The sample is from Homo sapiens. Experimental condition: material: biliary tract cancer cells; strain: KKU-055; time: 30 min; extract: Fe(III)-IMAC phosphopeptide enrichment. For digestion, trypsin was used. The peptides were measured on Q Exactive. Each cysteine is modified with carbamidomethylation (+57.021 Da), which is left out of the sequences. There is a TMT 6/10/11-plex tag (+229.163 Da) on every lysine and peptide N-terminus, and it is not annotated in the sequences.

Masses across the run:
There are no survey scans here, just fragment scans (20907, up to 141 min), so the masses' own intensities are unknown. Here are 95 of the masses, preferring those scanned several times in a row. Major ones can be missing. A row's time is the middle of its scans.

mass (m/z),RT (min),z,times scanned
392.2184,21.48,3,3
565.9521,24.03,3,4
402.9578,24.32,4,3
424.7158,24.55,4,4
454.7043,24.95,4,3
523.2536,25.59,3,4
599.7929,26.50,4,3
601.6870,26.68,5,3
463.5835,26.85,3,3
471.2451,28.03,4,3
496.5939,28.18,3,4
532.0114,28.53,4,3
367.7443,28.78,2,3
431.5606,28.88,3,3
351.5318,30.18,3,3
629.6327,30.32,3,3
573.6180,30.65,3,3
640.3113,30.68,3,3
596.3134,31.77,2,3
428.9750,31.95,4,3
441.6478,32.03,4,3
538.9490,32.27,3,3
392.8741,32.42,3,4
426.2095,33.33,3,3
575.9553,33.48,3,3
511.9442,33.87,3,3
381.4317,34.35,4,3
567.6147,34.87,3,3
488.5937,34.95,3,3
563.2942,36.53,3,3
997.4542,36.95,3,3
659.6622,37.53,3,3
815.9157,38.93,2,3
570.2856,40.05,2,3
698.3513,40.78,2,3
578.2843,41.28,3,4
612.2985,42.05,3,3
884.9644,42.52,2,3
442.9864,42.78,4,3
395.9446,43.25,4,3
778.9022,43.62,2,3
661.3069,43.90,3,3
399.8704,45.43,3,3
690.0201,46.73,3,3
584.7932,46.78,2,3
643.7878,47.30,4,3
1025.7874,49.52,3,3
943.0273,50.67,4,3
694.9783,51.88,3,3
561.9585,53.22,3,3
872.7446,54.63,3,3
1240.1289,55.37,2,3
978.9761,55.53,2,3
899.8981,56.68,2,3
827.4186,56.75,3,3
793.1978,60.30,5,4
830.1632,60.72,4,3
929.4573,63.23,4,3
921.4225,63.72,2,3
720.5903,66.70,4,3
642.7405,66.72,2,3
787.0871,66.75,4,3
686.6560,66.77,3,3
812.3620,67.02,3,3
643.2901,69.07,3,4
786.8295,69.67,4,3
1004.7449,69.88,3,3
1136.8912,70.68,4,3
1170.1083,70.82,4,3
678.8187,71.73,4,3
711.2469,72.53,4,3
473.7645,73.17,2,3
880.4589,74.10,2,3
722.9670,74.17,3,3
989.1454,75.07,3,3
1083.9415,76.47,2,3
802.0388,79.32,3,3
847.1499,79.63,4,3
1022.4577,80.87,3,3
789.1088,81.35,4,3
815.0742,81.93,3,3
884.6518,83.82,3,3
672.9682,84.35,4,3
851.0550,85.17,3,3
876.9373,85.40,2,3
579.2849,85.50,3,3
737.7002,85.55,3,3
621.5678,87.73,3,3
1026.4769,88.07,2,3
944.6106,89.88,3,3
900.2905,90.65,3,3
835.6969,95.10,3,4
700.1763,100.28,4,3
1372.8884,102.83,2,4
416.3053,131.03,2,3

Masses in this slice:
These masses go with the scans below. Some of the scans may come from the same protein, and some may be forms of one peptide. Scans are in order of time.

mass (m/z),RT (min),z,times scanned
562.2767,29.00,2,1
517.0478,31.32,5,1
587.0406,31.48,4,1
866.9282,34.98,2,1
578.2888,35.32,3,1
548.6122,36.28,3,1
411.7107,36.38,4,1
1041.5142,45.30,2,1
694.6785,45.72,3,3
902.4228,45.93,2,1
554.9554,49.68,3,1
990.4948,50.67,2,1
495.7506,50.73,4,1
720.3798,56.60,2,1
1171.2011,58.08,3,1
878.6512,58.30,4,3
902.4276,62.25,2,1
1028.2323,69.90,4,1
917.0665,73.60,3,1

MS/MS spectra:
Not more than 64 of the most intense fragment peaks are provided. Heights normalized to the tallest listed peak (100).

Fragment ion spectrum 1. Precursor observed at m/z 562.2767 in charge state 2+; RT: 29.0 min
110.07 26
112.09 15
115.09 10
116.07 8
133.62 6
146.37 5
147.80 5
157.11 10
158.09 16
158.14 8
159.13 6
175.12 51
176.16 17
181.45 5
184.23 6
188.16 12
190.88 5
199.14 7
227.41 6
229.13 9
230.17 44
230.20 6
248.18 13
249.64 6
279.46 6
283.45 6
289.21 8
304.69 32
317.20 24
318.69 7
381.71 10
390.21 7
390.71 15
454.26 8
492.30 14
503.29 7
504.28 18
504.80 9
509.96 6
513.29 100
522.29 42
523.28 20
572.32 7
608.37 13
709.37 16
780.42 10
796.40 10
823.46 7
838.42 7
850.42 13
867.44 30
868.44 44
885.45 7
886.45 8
Annotation: 110.07 is H immonium, 112.09 is R-NH3 immonium, 157.11 is y1-H2O, 158.09 is y1-NH3, 175.12 is y1, 229.13 is y2-NH3, 230.17 is cleaved tag, 289.21 is a1, 317.20 is b1, 318.69 is b4-H3PO4 2+, 390.21 is y4, 390.71 is b6-H3PO4 2+, 454.26 is b2, 503.29 is y5, 513.29 is precursor-H3PO4 2+, 523.28 is b3-H3PO4, 572.32 is y6-H3PO4, 709.37 is y7-H3PO4, 780.42 is b6-H3PO4
Match: SHS(+79.97)LSGAR
ID confidence: firm

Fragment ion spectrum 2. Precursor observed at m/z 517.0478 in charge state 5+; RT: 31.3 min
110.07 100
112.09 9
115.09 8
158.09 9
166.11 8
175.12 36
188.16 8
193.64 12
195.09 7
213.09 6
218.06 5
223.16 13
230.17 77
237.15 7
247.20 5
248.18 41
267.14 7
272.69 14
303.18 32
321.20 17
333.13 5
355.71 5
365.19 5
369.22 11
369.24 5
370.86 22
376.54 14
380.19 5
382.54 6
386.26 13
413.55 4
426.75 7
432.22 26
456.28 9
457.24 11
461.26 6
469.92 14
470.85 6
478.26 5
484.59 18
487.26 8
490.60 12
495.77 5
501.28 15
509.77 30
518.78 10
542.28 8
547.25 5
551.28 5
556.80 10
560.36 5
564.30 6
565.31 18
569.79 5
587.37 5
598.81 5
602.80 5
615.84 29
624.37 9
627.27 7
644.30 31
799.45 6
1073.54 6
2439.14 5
Annotation: 110.07 is H immonium, 112.09 is R-NH3 immonium, 158.09 is y1-NH3, 175.12 is y1, 193.64 is b1 2+, 195.09 is int(HG), 213.09 is int(PD), 230.17 is cleaved tag, 237.15 is b2 2+, 303.18 is y2, 321.20 is b4-H3PO4 2+, 432.22 is y3, 456.28 is b2-NH3, 501.28 is y6 2+, 547.25 is y4, 556.80 is y7-NH3 2+, 565.31 is y7 2+, 587.37 is int(TQK), 615.84 is y8 2+, 627.27 is y5-NH3, 644.30 is y5
Match: RSVS(+79.97)HGS(+79.97)NHTQKPDEQR
ID confidence: fair
Next best: RSVS(+79.97)HGSNHT(+79.97)QKPDEQR, speculative
The site of the modification is ambiguous.

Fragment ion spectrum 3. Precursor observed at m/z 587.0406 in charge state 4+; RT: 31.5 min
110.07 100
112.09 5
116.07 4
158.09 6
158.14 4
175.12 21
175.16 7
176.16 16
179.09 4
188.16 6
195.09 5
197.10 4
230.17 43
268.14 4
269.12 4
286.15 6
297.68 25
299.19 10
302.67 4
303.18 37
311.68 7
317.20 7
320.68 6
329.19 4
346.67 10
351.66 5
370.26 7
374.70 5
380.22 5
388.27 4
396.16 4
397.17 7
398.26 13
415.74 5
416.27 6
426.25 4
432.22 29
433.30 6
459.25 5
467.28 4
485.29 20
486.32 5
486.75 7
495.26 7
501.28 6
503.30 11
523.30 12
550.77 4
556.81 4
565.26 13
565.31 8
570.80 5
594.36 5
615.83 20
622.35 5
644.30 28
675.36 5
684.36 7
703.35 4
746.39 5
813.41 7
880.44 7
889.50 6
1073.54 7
Annotation: 110.07 is H immonium, 112.09 is R-NH3 immonium, 158.09 is y1-NH3, 175.12 is y1, 195.09 is int(HG), 230.17 is cleaved tag, 286.15 is y2-NH3, 303.18 is y2, 311.68 is b4-H3PO4 2+, 351.66 is b4-H2O 2+, 396.16 is int(HGSN), 397.17 is b1, 398.26 is b2-H3PO4, 432.22 is y3, 485.29 is b3-H3PO4, 486.32 is int(QK), 501.28 is y6 2+, 565.26 is b3-H2O, 565.31 is y7 2+, 615.83 is y8 2+, 622.35 is b4-H3PO4, 644.30 is y5, 675.36 is y9-H2O 2+, 684.36 is y9 2+, 813.41 is y12 2+, 880.44 is b7-H3PO4
Match: S(+79.97)VSHGSNHTQKPDEQR
ID confidence: tentative
Next best: SVS(+79.97)HGSNHTQKPDEQR, speculative; SVSHGS(+79.97)NHTQKPDEQR, speculative
The site of the modification is ambiguous.

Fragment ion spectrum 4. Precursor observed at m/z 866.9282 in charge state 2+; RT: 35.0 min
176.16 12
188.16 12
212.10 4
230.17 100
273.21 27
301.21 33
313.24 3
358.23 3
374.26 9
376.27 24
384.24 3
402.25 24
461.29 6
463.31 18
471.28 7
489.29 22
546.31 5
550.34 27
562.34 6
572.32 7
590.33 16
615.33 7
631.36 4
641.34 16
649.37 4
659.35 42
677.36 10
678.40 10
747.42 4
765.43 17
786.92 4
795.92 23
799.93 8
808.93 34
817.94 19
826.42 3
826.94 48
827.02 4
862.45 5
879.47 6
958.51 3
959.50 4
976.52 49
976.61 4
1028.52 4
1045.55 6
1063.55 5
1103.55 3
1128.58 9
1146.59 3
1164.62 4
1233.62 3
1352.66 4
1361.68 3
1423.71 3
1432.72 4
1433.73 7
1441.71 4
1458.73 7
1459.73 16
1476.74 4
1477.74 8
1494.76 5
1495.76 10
Annotation: 212.10 is int(PN), 230.17 is cleaved tag, 273.21 is a1, 301.21 is b1, 374.26 is a2, 376.27 is y1, 384.24 is b2-H2O, 402.25 is b2, 461.29 is a3, 463.31 is y2, 471.28 is b3-H2O, 489.29 is b3, 550.34 is y3, 562.34 is a4, 572.32 is b4-H2O, 590.33 is b4, 659.35 is b5-H3PO4, 678.40 is y4, 747.42 is y5-H2O, 765.43 is y5, 817.94 is precursor-H3PO4 2+, 862.45 is y6-NH3, 879.47 is y6, 958.51 is y7-H2O, 959.50 is y7-NH3, 976.52 is y7, 1045.55 is y8-H3PO4, 1146.59 is y9-H3PO4, 1233.62 is y10-H3PO4
Match: ATSTS(+79.97)PNSQSSK
ID confidence: good

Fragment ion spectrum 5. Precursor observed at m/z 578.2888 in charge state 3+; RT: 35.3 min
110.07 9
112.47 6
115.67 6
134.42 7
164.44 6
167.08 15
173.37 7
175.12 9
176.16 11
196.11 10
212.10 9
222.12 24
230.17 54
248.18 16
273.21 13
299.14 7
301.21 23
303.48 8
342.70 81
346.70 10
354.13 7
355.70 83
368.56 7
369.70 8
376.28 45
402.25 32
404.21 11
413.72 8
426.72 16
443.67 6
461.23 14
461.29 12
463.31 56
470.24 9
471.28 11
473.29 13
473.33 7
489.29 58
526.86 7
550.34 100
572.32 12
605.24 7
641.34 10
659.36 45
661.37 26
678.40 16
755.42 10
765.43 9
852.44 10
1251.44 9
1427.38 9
The same neutral mass as scan 4, at another charge and at about the same time. The peaks in common include that scan's b1, b2, b3, y1, y2, y3, y4 and y5.
Annotation: 212.10 is int(PN), 230.17 is cleaved tag, 273.21 is a1, 299.14 is int(PNS), 301.21 is b1, 376.28 is y1, 402.25 is b2, 461.29 is a3, 463.31 is y2, 471.28 is b3-H2O, 489.29 is b3, 550.34 is y3, 572.32 is b4-H2O, 659.36 is b5-H3PO4, 661.37 is y4-NH3, 678.40 is y4, 765.43 is y5
Match: ATSTS(+79.97)PNSQSSK
ID confidence: good
Next best: ATST(+79.97)SPNSQSSK, speculative
The site of the modification is ambiguous.

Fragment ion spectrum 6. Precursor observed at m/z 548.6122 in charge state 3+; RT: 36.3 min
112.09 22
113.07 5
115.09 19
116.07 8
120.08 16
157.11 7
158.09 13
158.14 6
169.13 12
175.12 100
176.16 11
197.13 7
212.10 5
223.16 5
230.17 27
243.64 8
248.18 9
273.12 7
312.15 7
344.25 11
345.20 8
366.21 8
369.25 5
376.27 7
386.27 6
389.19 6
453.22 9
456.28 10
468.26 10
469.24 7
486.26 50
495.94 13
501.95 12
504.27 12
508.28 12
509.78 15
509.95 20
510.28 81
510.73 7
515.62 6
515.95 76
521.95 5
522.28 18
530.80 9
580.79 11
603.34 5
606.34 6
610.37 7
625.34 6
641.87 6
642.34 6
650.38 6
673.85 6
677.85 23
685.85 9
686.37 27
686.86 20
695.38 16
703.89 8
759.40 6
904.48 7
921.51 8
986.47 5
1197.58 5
Annotation: 112.09 is R-NH3 immonium, 120.08 is F immonium, 157.11 is y1-H2O, 158.09 is y1-NH3, 169.13 is int(PV-CO), 175.12 is y1, 197.13 is int(PV), 230.17 is cleaved tag, 243.64 is y4 2+, 273.12 is y2-NH3, 312.15 is int(PVD), 345.20 is b4-H3PO4 2+, 386.27 is b1, 456.28 is b2-NH3, 468.26 is y4-H2O, 469.24 is y4-NH3, 486.26 is y4, 515.95 is precursor-H3PO4 3+, 530.80 is b7-H3PO4 2+, 580.79 is y10-H3PO4 2+, 603.34 is b3-NH3, 625.34 is y5-NH3, 686.37 is b10-H3PO4 2+, 904.48 is b6-H3PO4
Match: RSFS(+79.97)SQRPVDR
ID confidence: fair
Next best: RSFSS(+79.97)QRPVDR, speculative; RS(+79.97)FSSQRPVDR, speculative
The site of the modification is ambiguous.

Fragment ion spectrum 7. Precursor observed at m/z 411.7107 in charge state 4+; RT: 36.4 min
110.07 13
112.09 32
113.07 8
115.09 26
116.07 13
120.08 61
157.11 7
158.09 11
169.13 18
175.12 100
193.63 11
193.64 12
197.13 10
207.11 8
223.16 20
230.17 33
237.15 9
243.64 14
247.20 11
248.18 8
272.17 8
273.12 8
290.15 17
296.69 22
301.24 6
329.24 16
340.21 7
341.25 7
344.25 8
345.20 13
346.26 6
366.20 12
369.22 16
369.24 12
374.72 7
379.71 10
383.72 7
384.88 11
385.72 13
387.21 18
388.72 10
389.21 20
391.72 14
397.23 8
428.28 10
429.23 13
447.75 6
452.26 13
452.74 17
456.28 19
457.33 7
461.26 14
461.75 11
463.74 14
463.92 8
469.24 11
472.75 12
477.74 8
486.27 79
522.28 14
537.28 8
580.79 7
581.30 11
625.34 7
Annotation: 112.09 is R-NH3 immonium, 120.08 is F immonium, 157.11 is y1-H2O, 158.09 is y1-NH3, 169.13 is int(PV-CO), 175.12 is y1, 193.64 is b1 2+, 197.13 is int(PV), 230.17 is cleaved tag, 237.15 is b2 2+, 243.64 is y4 2+, 273.12 is y2-NH3, 290.15 is y2, 345.20 is b4-H3PO4 2+, 385.72 is y6 2+, 387.21 is precursor-H3PO4 4+, 388.72 is b5-H3PO4 2+, 389.21 is y3, 429.23 is y7 2+, 452.74 is b6-H3PO4 2+, 456.28 is b2-NH3, 463.74 is y8-H3PO4 2+, 469.24 is y4-NH3, 486.27 is y4, 537.28 is y9-H3PO4 2+, 580.79 is y10-H3PO4 2+, 625.34 is y5-NH3
Match: RSFS(+79.97)SQRPVDR
ID confidence: good
Next best: RSFSS(+79.97)QRPVDR, speculative
The site of the modification is ambiguous.

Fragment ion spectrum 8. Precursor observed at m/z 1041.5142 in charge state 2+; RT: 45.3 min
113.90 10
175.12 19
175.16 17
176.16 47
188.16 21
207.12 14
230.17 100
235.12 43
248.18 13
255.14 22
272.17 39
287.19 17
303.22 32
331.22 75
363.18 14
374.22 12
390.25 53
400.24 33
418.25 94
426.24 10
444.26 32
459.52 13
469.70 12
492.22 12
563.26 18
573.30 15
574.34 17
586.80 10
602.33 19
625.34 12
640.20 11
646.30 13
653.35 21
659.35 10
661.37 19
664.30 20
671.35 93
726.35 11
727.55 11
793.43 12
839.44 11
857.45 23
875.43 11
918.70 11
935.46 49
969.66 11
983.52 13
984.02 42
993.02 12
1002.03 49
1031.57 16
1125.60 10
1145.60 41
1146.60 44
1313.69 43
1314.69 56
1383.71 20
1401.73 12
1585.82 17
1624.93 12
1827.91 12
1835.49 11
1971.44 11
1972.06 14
Annotation: 175.12 is y1, 207.12 is int(PH-CO), 230.17 is cleaved tag, 235.12 is int(PH), 255.14 is y2-NH3, 272.17 is y2, 303.22 is a1, 331.22 is b1, 363.18 is int(PHQ), 390.25 is a2, 400.24 is b2-H2O, 418.25 is b2, 426.24 is y4-H2O, 444.26 is y4, 492.22 is int(PHQE), 563.26 is int(PHQEA), 573.30 is y5, 602.33 is b4, 664.30 is int(PHQEAT), 671.35 is b5-H3PO4, 839.44 is b7-H3PO4, 935.46 is y8, 1145.60 is y10, 1146.60 is y10 iso1, 1313.69 is y12, 1314.69 is y12 iso1
Match: TSPSS(+79.97)PAPLPHQEATPR
ID confidence: firm

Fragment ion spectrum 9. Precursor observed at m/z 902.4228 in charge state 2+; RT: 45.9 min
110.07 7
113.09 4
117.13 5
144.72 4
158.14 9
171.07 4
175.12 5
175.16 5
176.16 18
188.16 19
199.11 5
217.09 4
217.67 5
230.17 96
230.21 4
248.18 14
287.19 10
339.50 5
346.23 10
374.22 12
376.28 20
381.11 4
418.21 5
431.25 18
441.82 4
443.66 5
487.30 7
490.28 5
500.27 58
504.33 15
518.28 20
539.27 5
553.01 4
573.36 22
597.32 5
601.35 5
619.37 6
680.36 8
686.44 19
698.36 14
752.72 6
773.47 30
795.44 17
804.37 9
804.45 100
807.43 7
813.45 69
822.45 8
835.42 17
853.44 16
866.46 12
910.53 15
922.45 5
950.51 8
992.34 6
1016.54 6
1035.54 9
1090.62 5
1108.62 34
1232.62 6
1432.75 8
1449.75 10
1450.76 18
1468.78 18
Annotation: 110.07 is H immonium, 230.17 is cleaved tag, 287.19 is b1, 346.23 is a2, 374.22 is b2, 376.28 is y1, 418.21 is b7-H3PO4 2+, 431.25 is b3, 487.30 is y2-NH3, 500.27 is b4-H3PO4, 504.33 is y2, 518.28 is b9-H3PO4 2+, 573.36 is y3-H3PO4, 597.32 is b5-H3PO4, 686.44 is y4-H3PO4, 698.36 is b6-H3PO4, 773.47 is y5-H3PO4, 835.42 is b7-H3PO4, 853.44 is precursor-H3PO4 2+, 910.53 is y6-H3PO4, 922.45 is b8-H3PO4, 1035.54 is b9-H3PO4, 1108.62 is y8-H3PO4
Match: GSGS(+79.97)PTHSLS(+79.97)QK
ID confidence: fair
Next best: GSGSPT(+79.97)HSLS(+79.97)QK, speculative
The site of the modification is ambiguous.

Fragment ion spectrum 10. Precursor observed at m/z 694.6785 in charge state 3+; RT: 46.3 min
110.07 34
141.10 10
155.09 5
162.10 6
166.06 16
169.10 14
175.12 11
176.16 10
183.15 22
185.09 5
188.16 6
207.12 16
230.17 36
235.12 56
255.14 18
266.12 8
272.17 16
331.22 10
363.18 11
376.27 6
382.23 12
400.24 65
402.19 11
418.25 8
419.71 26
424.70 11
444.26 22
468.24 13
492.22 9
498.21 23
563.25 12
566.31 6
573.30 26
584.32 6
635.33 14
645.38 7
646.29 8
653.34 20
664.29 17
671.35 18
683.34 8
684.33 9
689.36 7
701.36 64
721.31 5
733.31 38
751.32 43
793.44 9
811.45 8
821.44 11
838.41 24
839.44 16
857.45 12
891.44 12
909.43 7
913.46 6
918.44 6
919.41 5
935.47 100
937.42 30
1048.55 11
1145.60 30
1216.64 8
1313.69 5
Same neutral mass as scan 8, in a different charge state. A modification may sit on another residue here, which would move the fragments between the two sites. Recurring here: scan 8's b1, y1, y2, y4, y5, y8, y10 and y12.
Annotation: 110.07 is H immonium, 141.10 is int(PA-CO), 169.10 is int(PA), 175.12 is y1, 185.09 is int(PS), 207.12 is int(PH-CO), 230.17 is cleaved tag, 235.12 is int(PH), 255.14 is y2-NH3, 266.12 is int(HQ), 272.17 is y2, 331.22 is b1, 363.18 is int(PHQ), 400.24 is b2-H3PO4, 419.71 is y7 2+, 444.26 is y4, 468.24 is y8 2+, 492.22 is int(PHQE), 498.21 is b2, 563.25 is int(PHQEA), 573.30 is y5, 584.32 is b4-H3PO4, 664.29 is b4-H2O, 671.35 is b5-H3PO4, 683.34 is y6-H2O, 684.33 is y6-NH3, 701.36 is y6, 751.32 is b5-H2O, 838.41 is y7, 839.44 is b7-H3PO4, 909.43 is a7, 918.44 is y8-NH3, 919.41 is b7-H2O, 935.47 is y8, 937.42 is b7, 1048.55 is y9, 1145.60 is y10, 1216.64 is y11, 1313.69 is y12
Match: TS(+79.97)PSSPAPLPHQEATPR
ID confidence: good

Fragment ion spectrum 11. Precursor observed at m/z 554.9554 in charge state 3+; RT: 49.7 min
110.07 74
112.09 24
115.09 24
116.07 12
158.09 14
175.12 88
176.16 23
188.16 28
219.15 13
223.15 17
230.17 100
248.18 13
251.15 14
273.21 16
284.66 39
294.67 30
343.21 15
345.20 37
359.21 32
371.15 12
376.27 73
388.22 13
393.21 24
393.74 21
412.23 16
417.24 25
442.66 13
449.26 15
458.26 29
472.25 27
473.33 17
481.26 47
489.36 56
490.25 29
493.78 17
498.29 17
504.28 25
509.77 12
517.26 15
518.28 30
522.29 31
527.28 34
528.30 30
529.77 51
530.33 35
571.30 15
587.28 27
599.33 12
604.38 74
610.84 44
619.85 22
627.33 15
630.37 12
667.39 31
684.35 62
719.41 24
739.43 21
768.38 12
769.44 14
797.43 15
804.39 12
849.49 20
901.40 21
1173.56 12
Annotation: 110.07 is H immonium, 112.09 is R-NH3 immonium, 158.09 is y1-NH3, 175.12 is y1, 230.17 is cleaved tag, 294.67 is b3 2+, 345.20 is b1, 393.21 is b5-H3PO4 2+, 417.24 is y3, 518.28 is b7-H3PO4 2+, 522.29 is precursor-H3PO4 3+, 530.33 is y4, 571.30 is b3-NH3, 610.84 is y10-H3PO4 2+, 667.39 is y5, 849.49 is y7-H3PO4
Match: DSRQS(+79.97)IHILER
ID confidence: firm

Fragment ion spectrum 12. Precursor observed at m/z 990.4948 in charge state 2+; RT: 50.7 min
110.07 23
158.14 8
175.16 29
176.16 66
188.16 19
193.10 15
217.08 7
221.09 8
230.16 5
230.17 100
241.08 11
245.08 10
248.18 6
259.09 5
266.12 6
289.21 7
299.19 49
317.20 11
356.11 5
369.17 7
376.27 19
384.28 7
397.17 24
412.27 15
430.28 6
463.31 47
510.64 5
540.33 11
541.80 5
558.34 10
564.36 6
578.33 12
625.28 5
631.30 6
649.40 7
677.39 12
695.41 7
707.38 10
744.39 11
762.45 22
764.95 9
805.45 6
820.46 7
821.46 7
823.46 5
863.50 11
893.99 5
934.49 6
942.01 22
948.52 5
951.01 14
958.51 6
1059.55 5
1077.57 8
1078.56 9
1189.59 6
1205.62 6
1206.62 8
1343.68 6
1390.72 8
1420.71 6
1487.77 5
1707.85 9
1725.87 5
Annotation: 110.07 is H immonium, 230.17 is cleaved tag, 369.17 is a1, 376.27 is y1, 397.17 is b1, 412.27 is b2-H3PO4, 463.31 is y2, 540.33 is b3-H3PO4, 578.33 is y3, 677.39 is b4-H3PO4, 707.38 is y4, 805.45 is b5-H3PO4, 820.46 is y5, 821.46 is y5 iso1, 934.49 is b6-H3PO4, 948.52 is y6, 1059.55 is y7-H2O, 1077.57 is y7, 1078.56 is y7 iso1, 1205.62 is y8, 1206.62 is y8 iso1
Match: S(+79.97)LQHQEQLEDSK
ID confidence: firm

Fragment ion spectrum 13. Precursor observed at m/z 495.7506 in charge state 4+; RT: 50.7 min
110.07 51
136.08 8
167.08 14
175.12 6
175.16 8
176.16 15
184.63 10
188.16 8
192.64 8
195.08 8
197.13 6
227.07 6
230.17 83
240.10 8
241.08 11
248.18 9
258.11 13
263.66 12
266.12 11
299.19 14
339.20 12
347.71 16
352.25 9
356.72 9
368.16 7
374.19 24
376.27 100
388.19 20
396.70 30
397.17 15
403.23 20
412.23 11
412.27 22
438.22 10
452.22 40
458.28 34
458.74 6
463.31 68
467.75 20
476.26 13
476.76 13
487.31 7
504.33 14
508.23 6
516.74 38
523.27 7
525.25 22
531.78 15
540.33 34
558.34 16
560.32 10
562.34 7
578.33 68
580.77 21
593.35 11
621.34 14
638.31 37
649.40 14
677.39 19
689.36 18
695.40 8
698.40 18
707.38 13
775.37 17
Same neutral mass as scan 12, in a different charge state and at about the same time. The peaks in common include scan 12's b1, y1, y2, y3 and y4.
Annotation: 110.07 is H immonium, 230.17 is cleaved tag, 240.10 is int(QE-H2O), 258.11 is int(QE), 266.12 is int(QH), 339.20 is b4-H3PO4 2+, 376.27 is y1, 388.19 is b4 2+, 397.17 is b1, 403.23 is b5-H3PO4 2+, 412.27 is b2-H3PO4, 452.22 is b5 2+, 463.31 is y2, 467.75 is b6-H3PO4 2+, 508.23 is b6-NH3 2+, 516.74 is b6 2+, 531.78 is b7-H3PO4 2+, 540.33 is b3-H3PO4, 560.32 is y3-H2O, 578.33 is y3, 580.77 is b7 2+, 638.31 is b3, 677.39 is b4-H3PO4, 689.36 is y4-H2O, 707.38 is y4, 775.37 is b4
Match: S(+79.97)LQHQEQLEDSK
ID confidence: firm

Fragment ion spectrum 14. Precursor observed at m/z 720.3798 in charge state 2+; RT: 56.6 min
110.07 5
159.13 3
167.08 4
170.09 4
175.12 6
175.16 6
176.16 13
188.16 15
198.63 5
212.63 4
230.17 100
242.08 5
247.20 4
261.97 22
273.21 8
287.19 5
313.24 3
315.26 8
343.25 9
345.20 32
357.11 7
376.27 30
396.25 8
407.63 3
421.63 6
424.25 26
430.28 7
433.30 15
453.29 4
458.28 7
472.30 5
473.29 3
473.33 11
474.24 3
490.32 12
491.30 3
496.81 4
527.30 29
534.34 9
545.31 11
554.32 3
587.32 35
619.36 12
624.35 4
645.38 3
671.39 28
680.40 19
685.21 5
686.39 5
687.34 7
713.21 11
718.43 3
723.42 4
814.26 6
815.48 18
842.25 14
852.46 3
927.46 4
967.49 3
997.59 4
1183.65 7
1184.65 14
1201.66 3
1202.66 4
Annotation: 230.17 is cleaved tag, 345.20 is b1, 376.27 is y1, 430.28 is a2, 458.28 is b2, 473.29 is y2-NH3, 490.32 is y2, 527.30 is b3-H3PO4, 619.36 is y3, 624.35 is b4-H3PO4, 671.39 is precursor-H3PO4 2+, 718.43 is y4, 723.42 is b5-H3PO4, 815.48 is y5, 852.46 is b6-H3PO4, 997.59 is y7-H3PO4
Match: DLS(+79.97)PVENK
ID confidence: firm

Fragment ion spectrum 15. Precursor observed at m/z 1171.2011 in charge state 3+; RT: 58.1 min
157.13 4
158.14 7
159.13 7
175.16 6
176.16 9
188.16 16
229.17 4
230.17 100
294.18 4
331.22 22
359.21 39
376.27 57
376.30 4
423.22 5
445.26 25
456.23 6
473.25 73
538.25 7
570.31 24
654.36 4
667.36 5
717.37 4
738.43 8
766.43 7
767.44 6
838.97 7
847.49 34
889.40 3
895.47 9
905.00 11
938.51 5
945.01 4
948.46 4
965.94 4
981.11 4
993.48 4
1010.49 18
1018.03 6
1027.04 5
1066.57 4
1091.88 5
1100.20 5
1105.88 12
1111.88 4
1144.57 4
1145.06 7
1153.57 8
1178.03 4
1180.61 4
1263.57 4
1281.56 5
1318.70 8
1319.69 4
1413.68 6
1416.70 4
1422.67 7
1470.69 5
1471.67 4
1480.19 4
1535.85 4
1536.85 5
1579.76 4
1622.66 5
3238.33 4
Annotation: 230.17 is cleaved tag, 294.18 is int(PPV), 331.22 is a1, 359.21 is b1, 376.27 is y1, 423.22 is int(PPVE), 445.26 is a2, 456.23 is b2-NH3, 473.25 is b2, 538.25 is int(PPVED), 570.31 is b3, 654.36 is y3, 667.36 is b4, 738.43 is a5, 766.43 is b5, 767.44 is y4, 838.97 is y10-NH3 2+, 847.49 is y10 2+, 895.47 is b6, 905.00 is y11 2+, 938.51 is y6, 993.48 is b7-NH3, 1010.49 is b7, 1018.03 is y13-H2O 2+, 1027.04 is y13 2+, 1066.57 is y7, 1180.61 is y8, 1318.70 is y9-H2O, 1319.69 is y9-NH3
Match: ENPPVEDS(+79.97)S(+79.97)DEDDKRNQGNLYDK
ID confidence: firm

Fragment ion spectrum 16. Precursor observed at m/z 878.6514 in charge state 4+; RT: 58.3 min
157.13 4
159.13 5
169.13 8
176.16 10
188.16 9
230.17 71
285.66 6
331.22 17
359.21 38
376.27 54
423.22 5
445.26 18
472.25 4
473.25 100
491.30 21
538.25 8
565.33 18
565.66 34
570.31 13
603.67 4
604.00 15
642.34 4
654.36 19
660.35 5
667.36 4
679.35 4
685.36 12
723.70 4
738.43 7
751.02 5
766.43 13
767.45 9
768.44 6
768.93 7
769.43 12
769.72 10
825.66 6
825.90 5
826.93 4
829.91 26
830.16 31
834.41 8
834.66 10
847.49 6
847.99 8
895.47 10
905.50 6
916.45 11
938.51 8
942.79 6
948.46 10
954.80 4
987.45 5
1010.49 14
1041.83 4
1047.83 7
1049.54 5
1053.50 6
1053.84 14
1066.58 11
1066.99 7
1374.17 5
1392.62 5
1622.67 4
Same neutral mass as scan 15, in a different charge state and at about the same time. Shared peaks include scan 15's b6, b7, y1, y3, y4, y6, y7 and y10 2+.
Annotation: 230.17 is cleaved tag, 331.22 is a1, 359.21 is b1, 376.27 is y1, 423.22 is int(PPVE), 445.26 is a2, 473.25 is b2, 491.30 is y2, 538.25 is int(PPVED), 565.33 is y10 3+, 565.66 is y10 3+ iso1, 570.31 is b3, 603.67 is y11 3+, 654.36 is y3, 660.35 is y9-NH3 2+, 667.36 is b4, 738.43 is a5, 766.43 is b5, 767.45 is y4, 847.49 is y10 2+, 847.99 is y10 2+ iso1, 895.47 is b6, 938.51 is y6, 1010.49 is b7, 1049.54 is y7-NH3, 1066.58 is y7
Match: ENPPVEDS(+79.97)S(+79.97)DEDDKRNQGNLYDK
ID confidence: firm

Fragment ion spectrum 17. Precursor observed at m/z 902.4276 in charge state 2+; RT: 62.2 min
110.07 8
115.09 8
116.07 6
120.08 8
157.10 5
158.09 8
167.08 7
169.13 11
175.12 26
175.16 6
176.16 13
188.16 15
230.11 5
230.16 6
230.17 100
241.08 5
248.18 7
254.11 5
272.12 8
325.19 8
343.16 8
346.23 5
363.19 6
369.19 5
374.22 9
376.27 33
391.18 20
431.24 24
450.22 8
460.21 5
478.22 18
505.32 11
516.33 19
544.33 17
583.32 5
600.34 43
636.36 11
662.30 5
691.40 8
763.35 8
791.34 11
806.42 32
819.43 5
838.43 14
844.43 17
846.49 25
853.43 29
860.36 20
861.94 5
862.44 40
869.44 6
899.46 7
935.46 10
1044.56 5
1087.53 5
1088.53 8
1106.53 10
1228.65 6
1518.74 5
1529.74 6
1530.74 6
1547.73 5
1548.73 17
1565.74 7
Annotation: 120.08 is F immonium, 158.09 is y1-NH3, 175.12 is y1, 230.17 is cleaved tag, 325.19 is int(PVQ), 346.23 is a2, 374.22 is b2, 431.24 is b3, 516.33 is a4, 544.33 is b4, 583.32 is y5-NH3, 600.34 is y5, 691.40 is b5, 806.42 is b6, 899.46 is y8-H3PO4, 935.46 is b7
Match: GSGIFDES(+79.97)TPVQTR isolated at M+1
ID confidence: good

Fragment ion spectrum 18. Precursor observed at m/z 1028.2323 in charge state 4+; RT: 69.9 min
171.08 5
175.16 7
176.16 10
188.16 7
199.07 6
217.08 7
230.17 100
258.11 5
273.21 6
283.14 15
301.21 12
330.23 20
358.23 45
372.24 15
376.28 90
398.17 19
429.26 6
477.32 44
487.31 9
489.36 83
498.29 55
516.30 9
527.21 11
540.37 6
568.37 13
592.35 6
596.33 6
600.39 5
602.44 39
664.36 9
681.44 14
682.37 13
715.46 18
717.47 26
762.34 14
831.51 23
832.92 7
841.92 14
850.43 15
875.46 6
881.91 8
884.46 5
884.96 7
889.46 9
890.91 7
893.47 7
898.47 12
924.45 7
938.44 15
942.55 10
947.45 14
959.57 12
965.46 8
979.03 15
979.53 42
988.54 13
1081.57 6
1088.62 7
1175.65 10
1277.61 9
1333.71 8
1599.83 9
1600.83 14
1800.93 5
Annotation: 199.07 is int(ES-H2O), 217.08 is int(ES), 230.17 is cleaved tag, 258.11 is int(EQ), 273.21 is a1, 283.14 is int(PGQ), 301.21 is b1, 372.24 is b2, 376.28 is y1, 398.17 is int(PGQD), 429.26 is b3, 487.31 is int(EK), 489.36 is y2, 498.29 is b4-H3PO4, 527.21 is int(PGQDE), 600.39 is int(EKL), 602.44 is y3, 682.37 is b6-H3PO4, 717.47 is y4, 762.34 is b6-H2O, 831.51 is y5, 890.91 is b13-H3PO4 2+, 942.55 is y6-NH3, 947.45 is b14-H3PO4 2+, 959.57 is y6, 1088.62 is y7, 1175.65 is y8, 1333.71 is y10
Match: AAGS(+79.97)PSSS(+79.97)DQDEKLPGQDESTAGTSEQNDILK
ID confidence: tentative
Next best: AAGS(+79.97)PSS(+79.97)SDQDEKLPGQDESTAGTSEQNDILK, speculative; AAGSPS(+79.97)SS(+79.97)DQDEKLPGQDESTAGTSEQNDILK, speculative; AAGSPS(+79.97)S(+79.97)SDQDEKLPGQDESTAGTSEQNDILK, speculative
The site of the modification is ambiguous.

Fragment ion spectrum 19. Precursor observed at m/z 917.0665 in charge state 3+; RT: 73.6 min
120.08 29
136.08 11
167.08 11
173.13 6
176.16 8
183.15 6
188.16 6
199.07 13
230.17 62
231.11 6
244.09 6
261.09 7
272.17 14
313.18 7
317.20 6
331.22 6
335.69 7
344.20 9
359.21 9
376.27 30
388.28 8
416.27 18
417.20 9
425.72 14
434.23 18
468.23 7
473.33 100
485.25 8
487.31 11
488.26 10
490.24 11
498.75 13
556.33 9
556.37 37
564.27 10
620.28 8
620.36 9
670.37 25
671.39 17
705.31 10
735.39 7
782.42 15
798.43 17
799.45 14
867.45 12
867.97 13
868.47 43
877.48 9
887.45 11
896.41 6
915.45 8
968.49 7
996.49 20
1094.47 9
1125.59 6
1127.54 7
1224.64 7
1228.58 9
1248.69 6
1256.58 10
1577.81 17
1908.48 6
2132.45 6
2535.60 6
Annotation: 120.08 is F immonium, 230.17 is cleaved tag, 317.20 is b1, 376.27 is y1, 388.28 is a2, 416.27 is b2, 473.33 is y2, 487.31 is b3, 556.33 is b4-H3PO4, 556.37 is y3-CH4SO, 620.36 is y3, 670.37 is b5-H3PO4, 671.39 is y4-CH4SO, 735.39 is y4, 798.43 is b6-H3PO4, 799.45 is y5-CH4SO, 896.41 is b6, 1094.47 is b8-H2O
Match: SVAS(+79.97)NQSEMEFSS(+79.97)LQDM(+15.99)PK
ID confidence: firm

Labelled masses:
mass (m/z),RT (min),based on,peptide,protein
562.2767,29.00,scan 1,SHS(+79.97)LSGAR,TMEM184B
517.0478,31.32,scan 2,RSVS(+79.97)HGS(+79.97)NHTQKPDEQR (site uncertain),PRRC2C
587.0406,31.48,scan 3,S(+79.97)VSHGSNHTQKPDEQR (site uncertain),PRRC2C
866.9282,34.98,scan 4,ATSTS(+79.97)PNSQSSK,PRRC2C
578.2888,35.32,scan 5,ATSTS(+79.97)PNSQSSK (site uncertain),PRRC2C
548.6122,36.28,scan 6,RSFS(+79.97)SQRPVDR (site uncertain),PRRC2C
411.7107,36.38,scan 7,RSFS(+79.97)SQRPVDR (site uncertain),PRRC2C
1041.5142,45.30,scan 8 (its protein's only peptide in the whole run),TSPSS(+79.97)PAPLPHQEATPR,SLC4A2 (rests on one peptide)
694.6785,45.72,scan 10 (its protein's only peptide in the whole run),TS(+79.97)PSSPAPLPHQEATPR,SLC4A2 (rests on one peptide)
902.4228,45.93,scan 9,GSGS(+79.97)PTHSLS(+79.97)QK (site uncertain),PIMREG
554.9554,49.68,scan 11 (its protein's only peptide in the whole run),DSRQS(+79.97)IHILER,OSBPL6 (rests on one peptide)
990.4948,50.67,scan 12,S(+79.97)LQHQEQLEDSK,PIMREG
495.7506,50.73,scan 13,S(+79.97)LQHQEQLEDSK,PIMREG
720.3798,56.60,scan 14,DLS(+79.97)PVENK,PRRC2C
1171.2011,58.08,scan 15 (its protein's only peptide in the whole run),ENPPVEDS(+79.97)S(+79.97)DEDDKRNQGNLYDK,STT3B (rests on one peptide)
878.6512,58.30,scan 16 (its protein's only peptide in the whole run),ENPPVEDS(+79.97)S(+79.97)DEDDKRNQGNLYDK,STT3B (rests on one peptide)
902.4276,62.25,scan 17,GSGIFDES(+79.97)TPVQTR isolated at M+1,JPT2
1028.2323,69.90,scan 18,AAGS(+79.97)PSSS(+79.97)DQDEKLPGQDESTAGTSEQNDILK (site uncertain),PRRC2C
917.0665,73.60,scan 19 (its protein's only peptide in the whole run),SVAS(+79.97)NQSEMEFSS(+79.97)LQDM(+15.99)PK,CCAR2 (rests on one peptide)

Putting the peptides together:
- Scans 2, 3, 4, 5, 6, 7, 14 and 18: 6 peptides of Protein PRRC2C (PRRC2C, Q9Y520). These scans cover residues 184-215, 923-939, 1541-1551, 2103-2110 and 2690-2701 of its 2896 residues.
- Scans 9, 12 and 13: 2 peptides of Protein PIMREG (PIMREG, Q9BSJ6). These scans cover residues 16-27 and 128-139 of its 248 residues.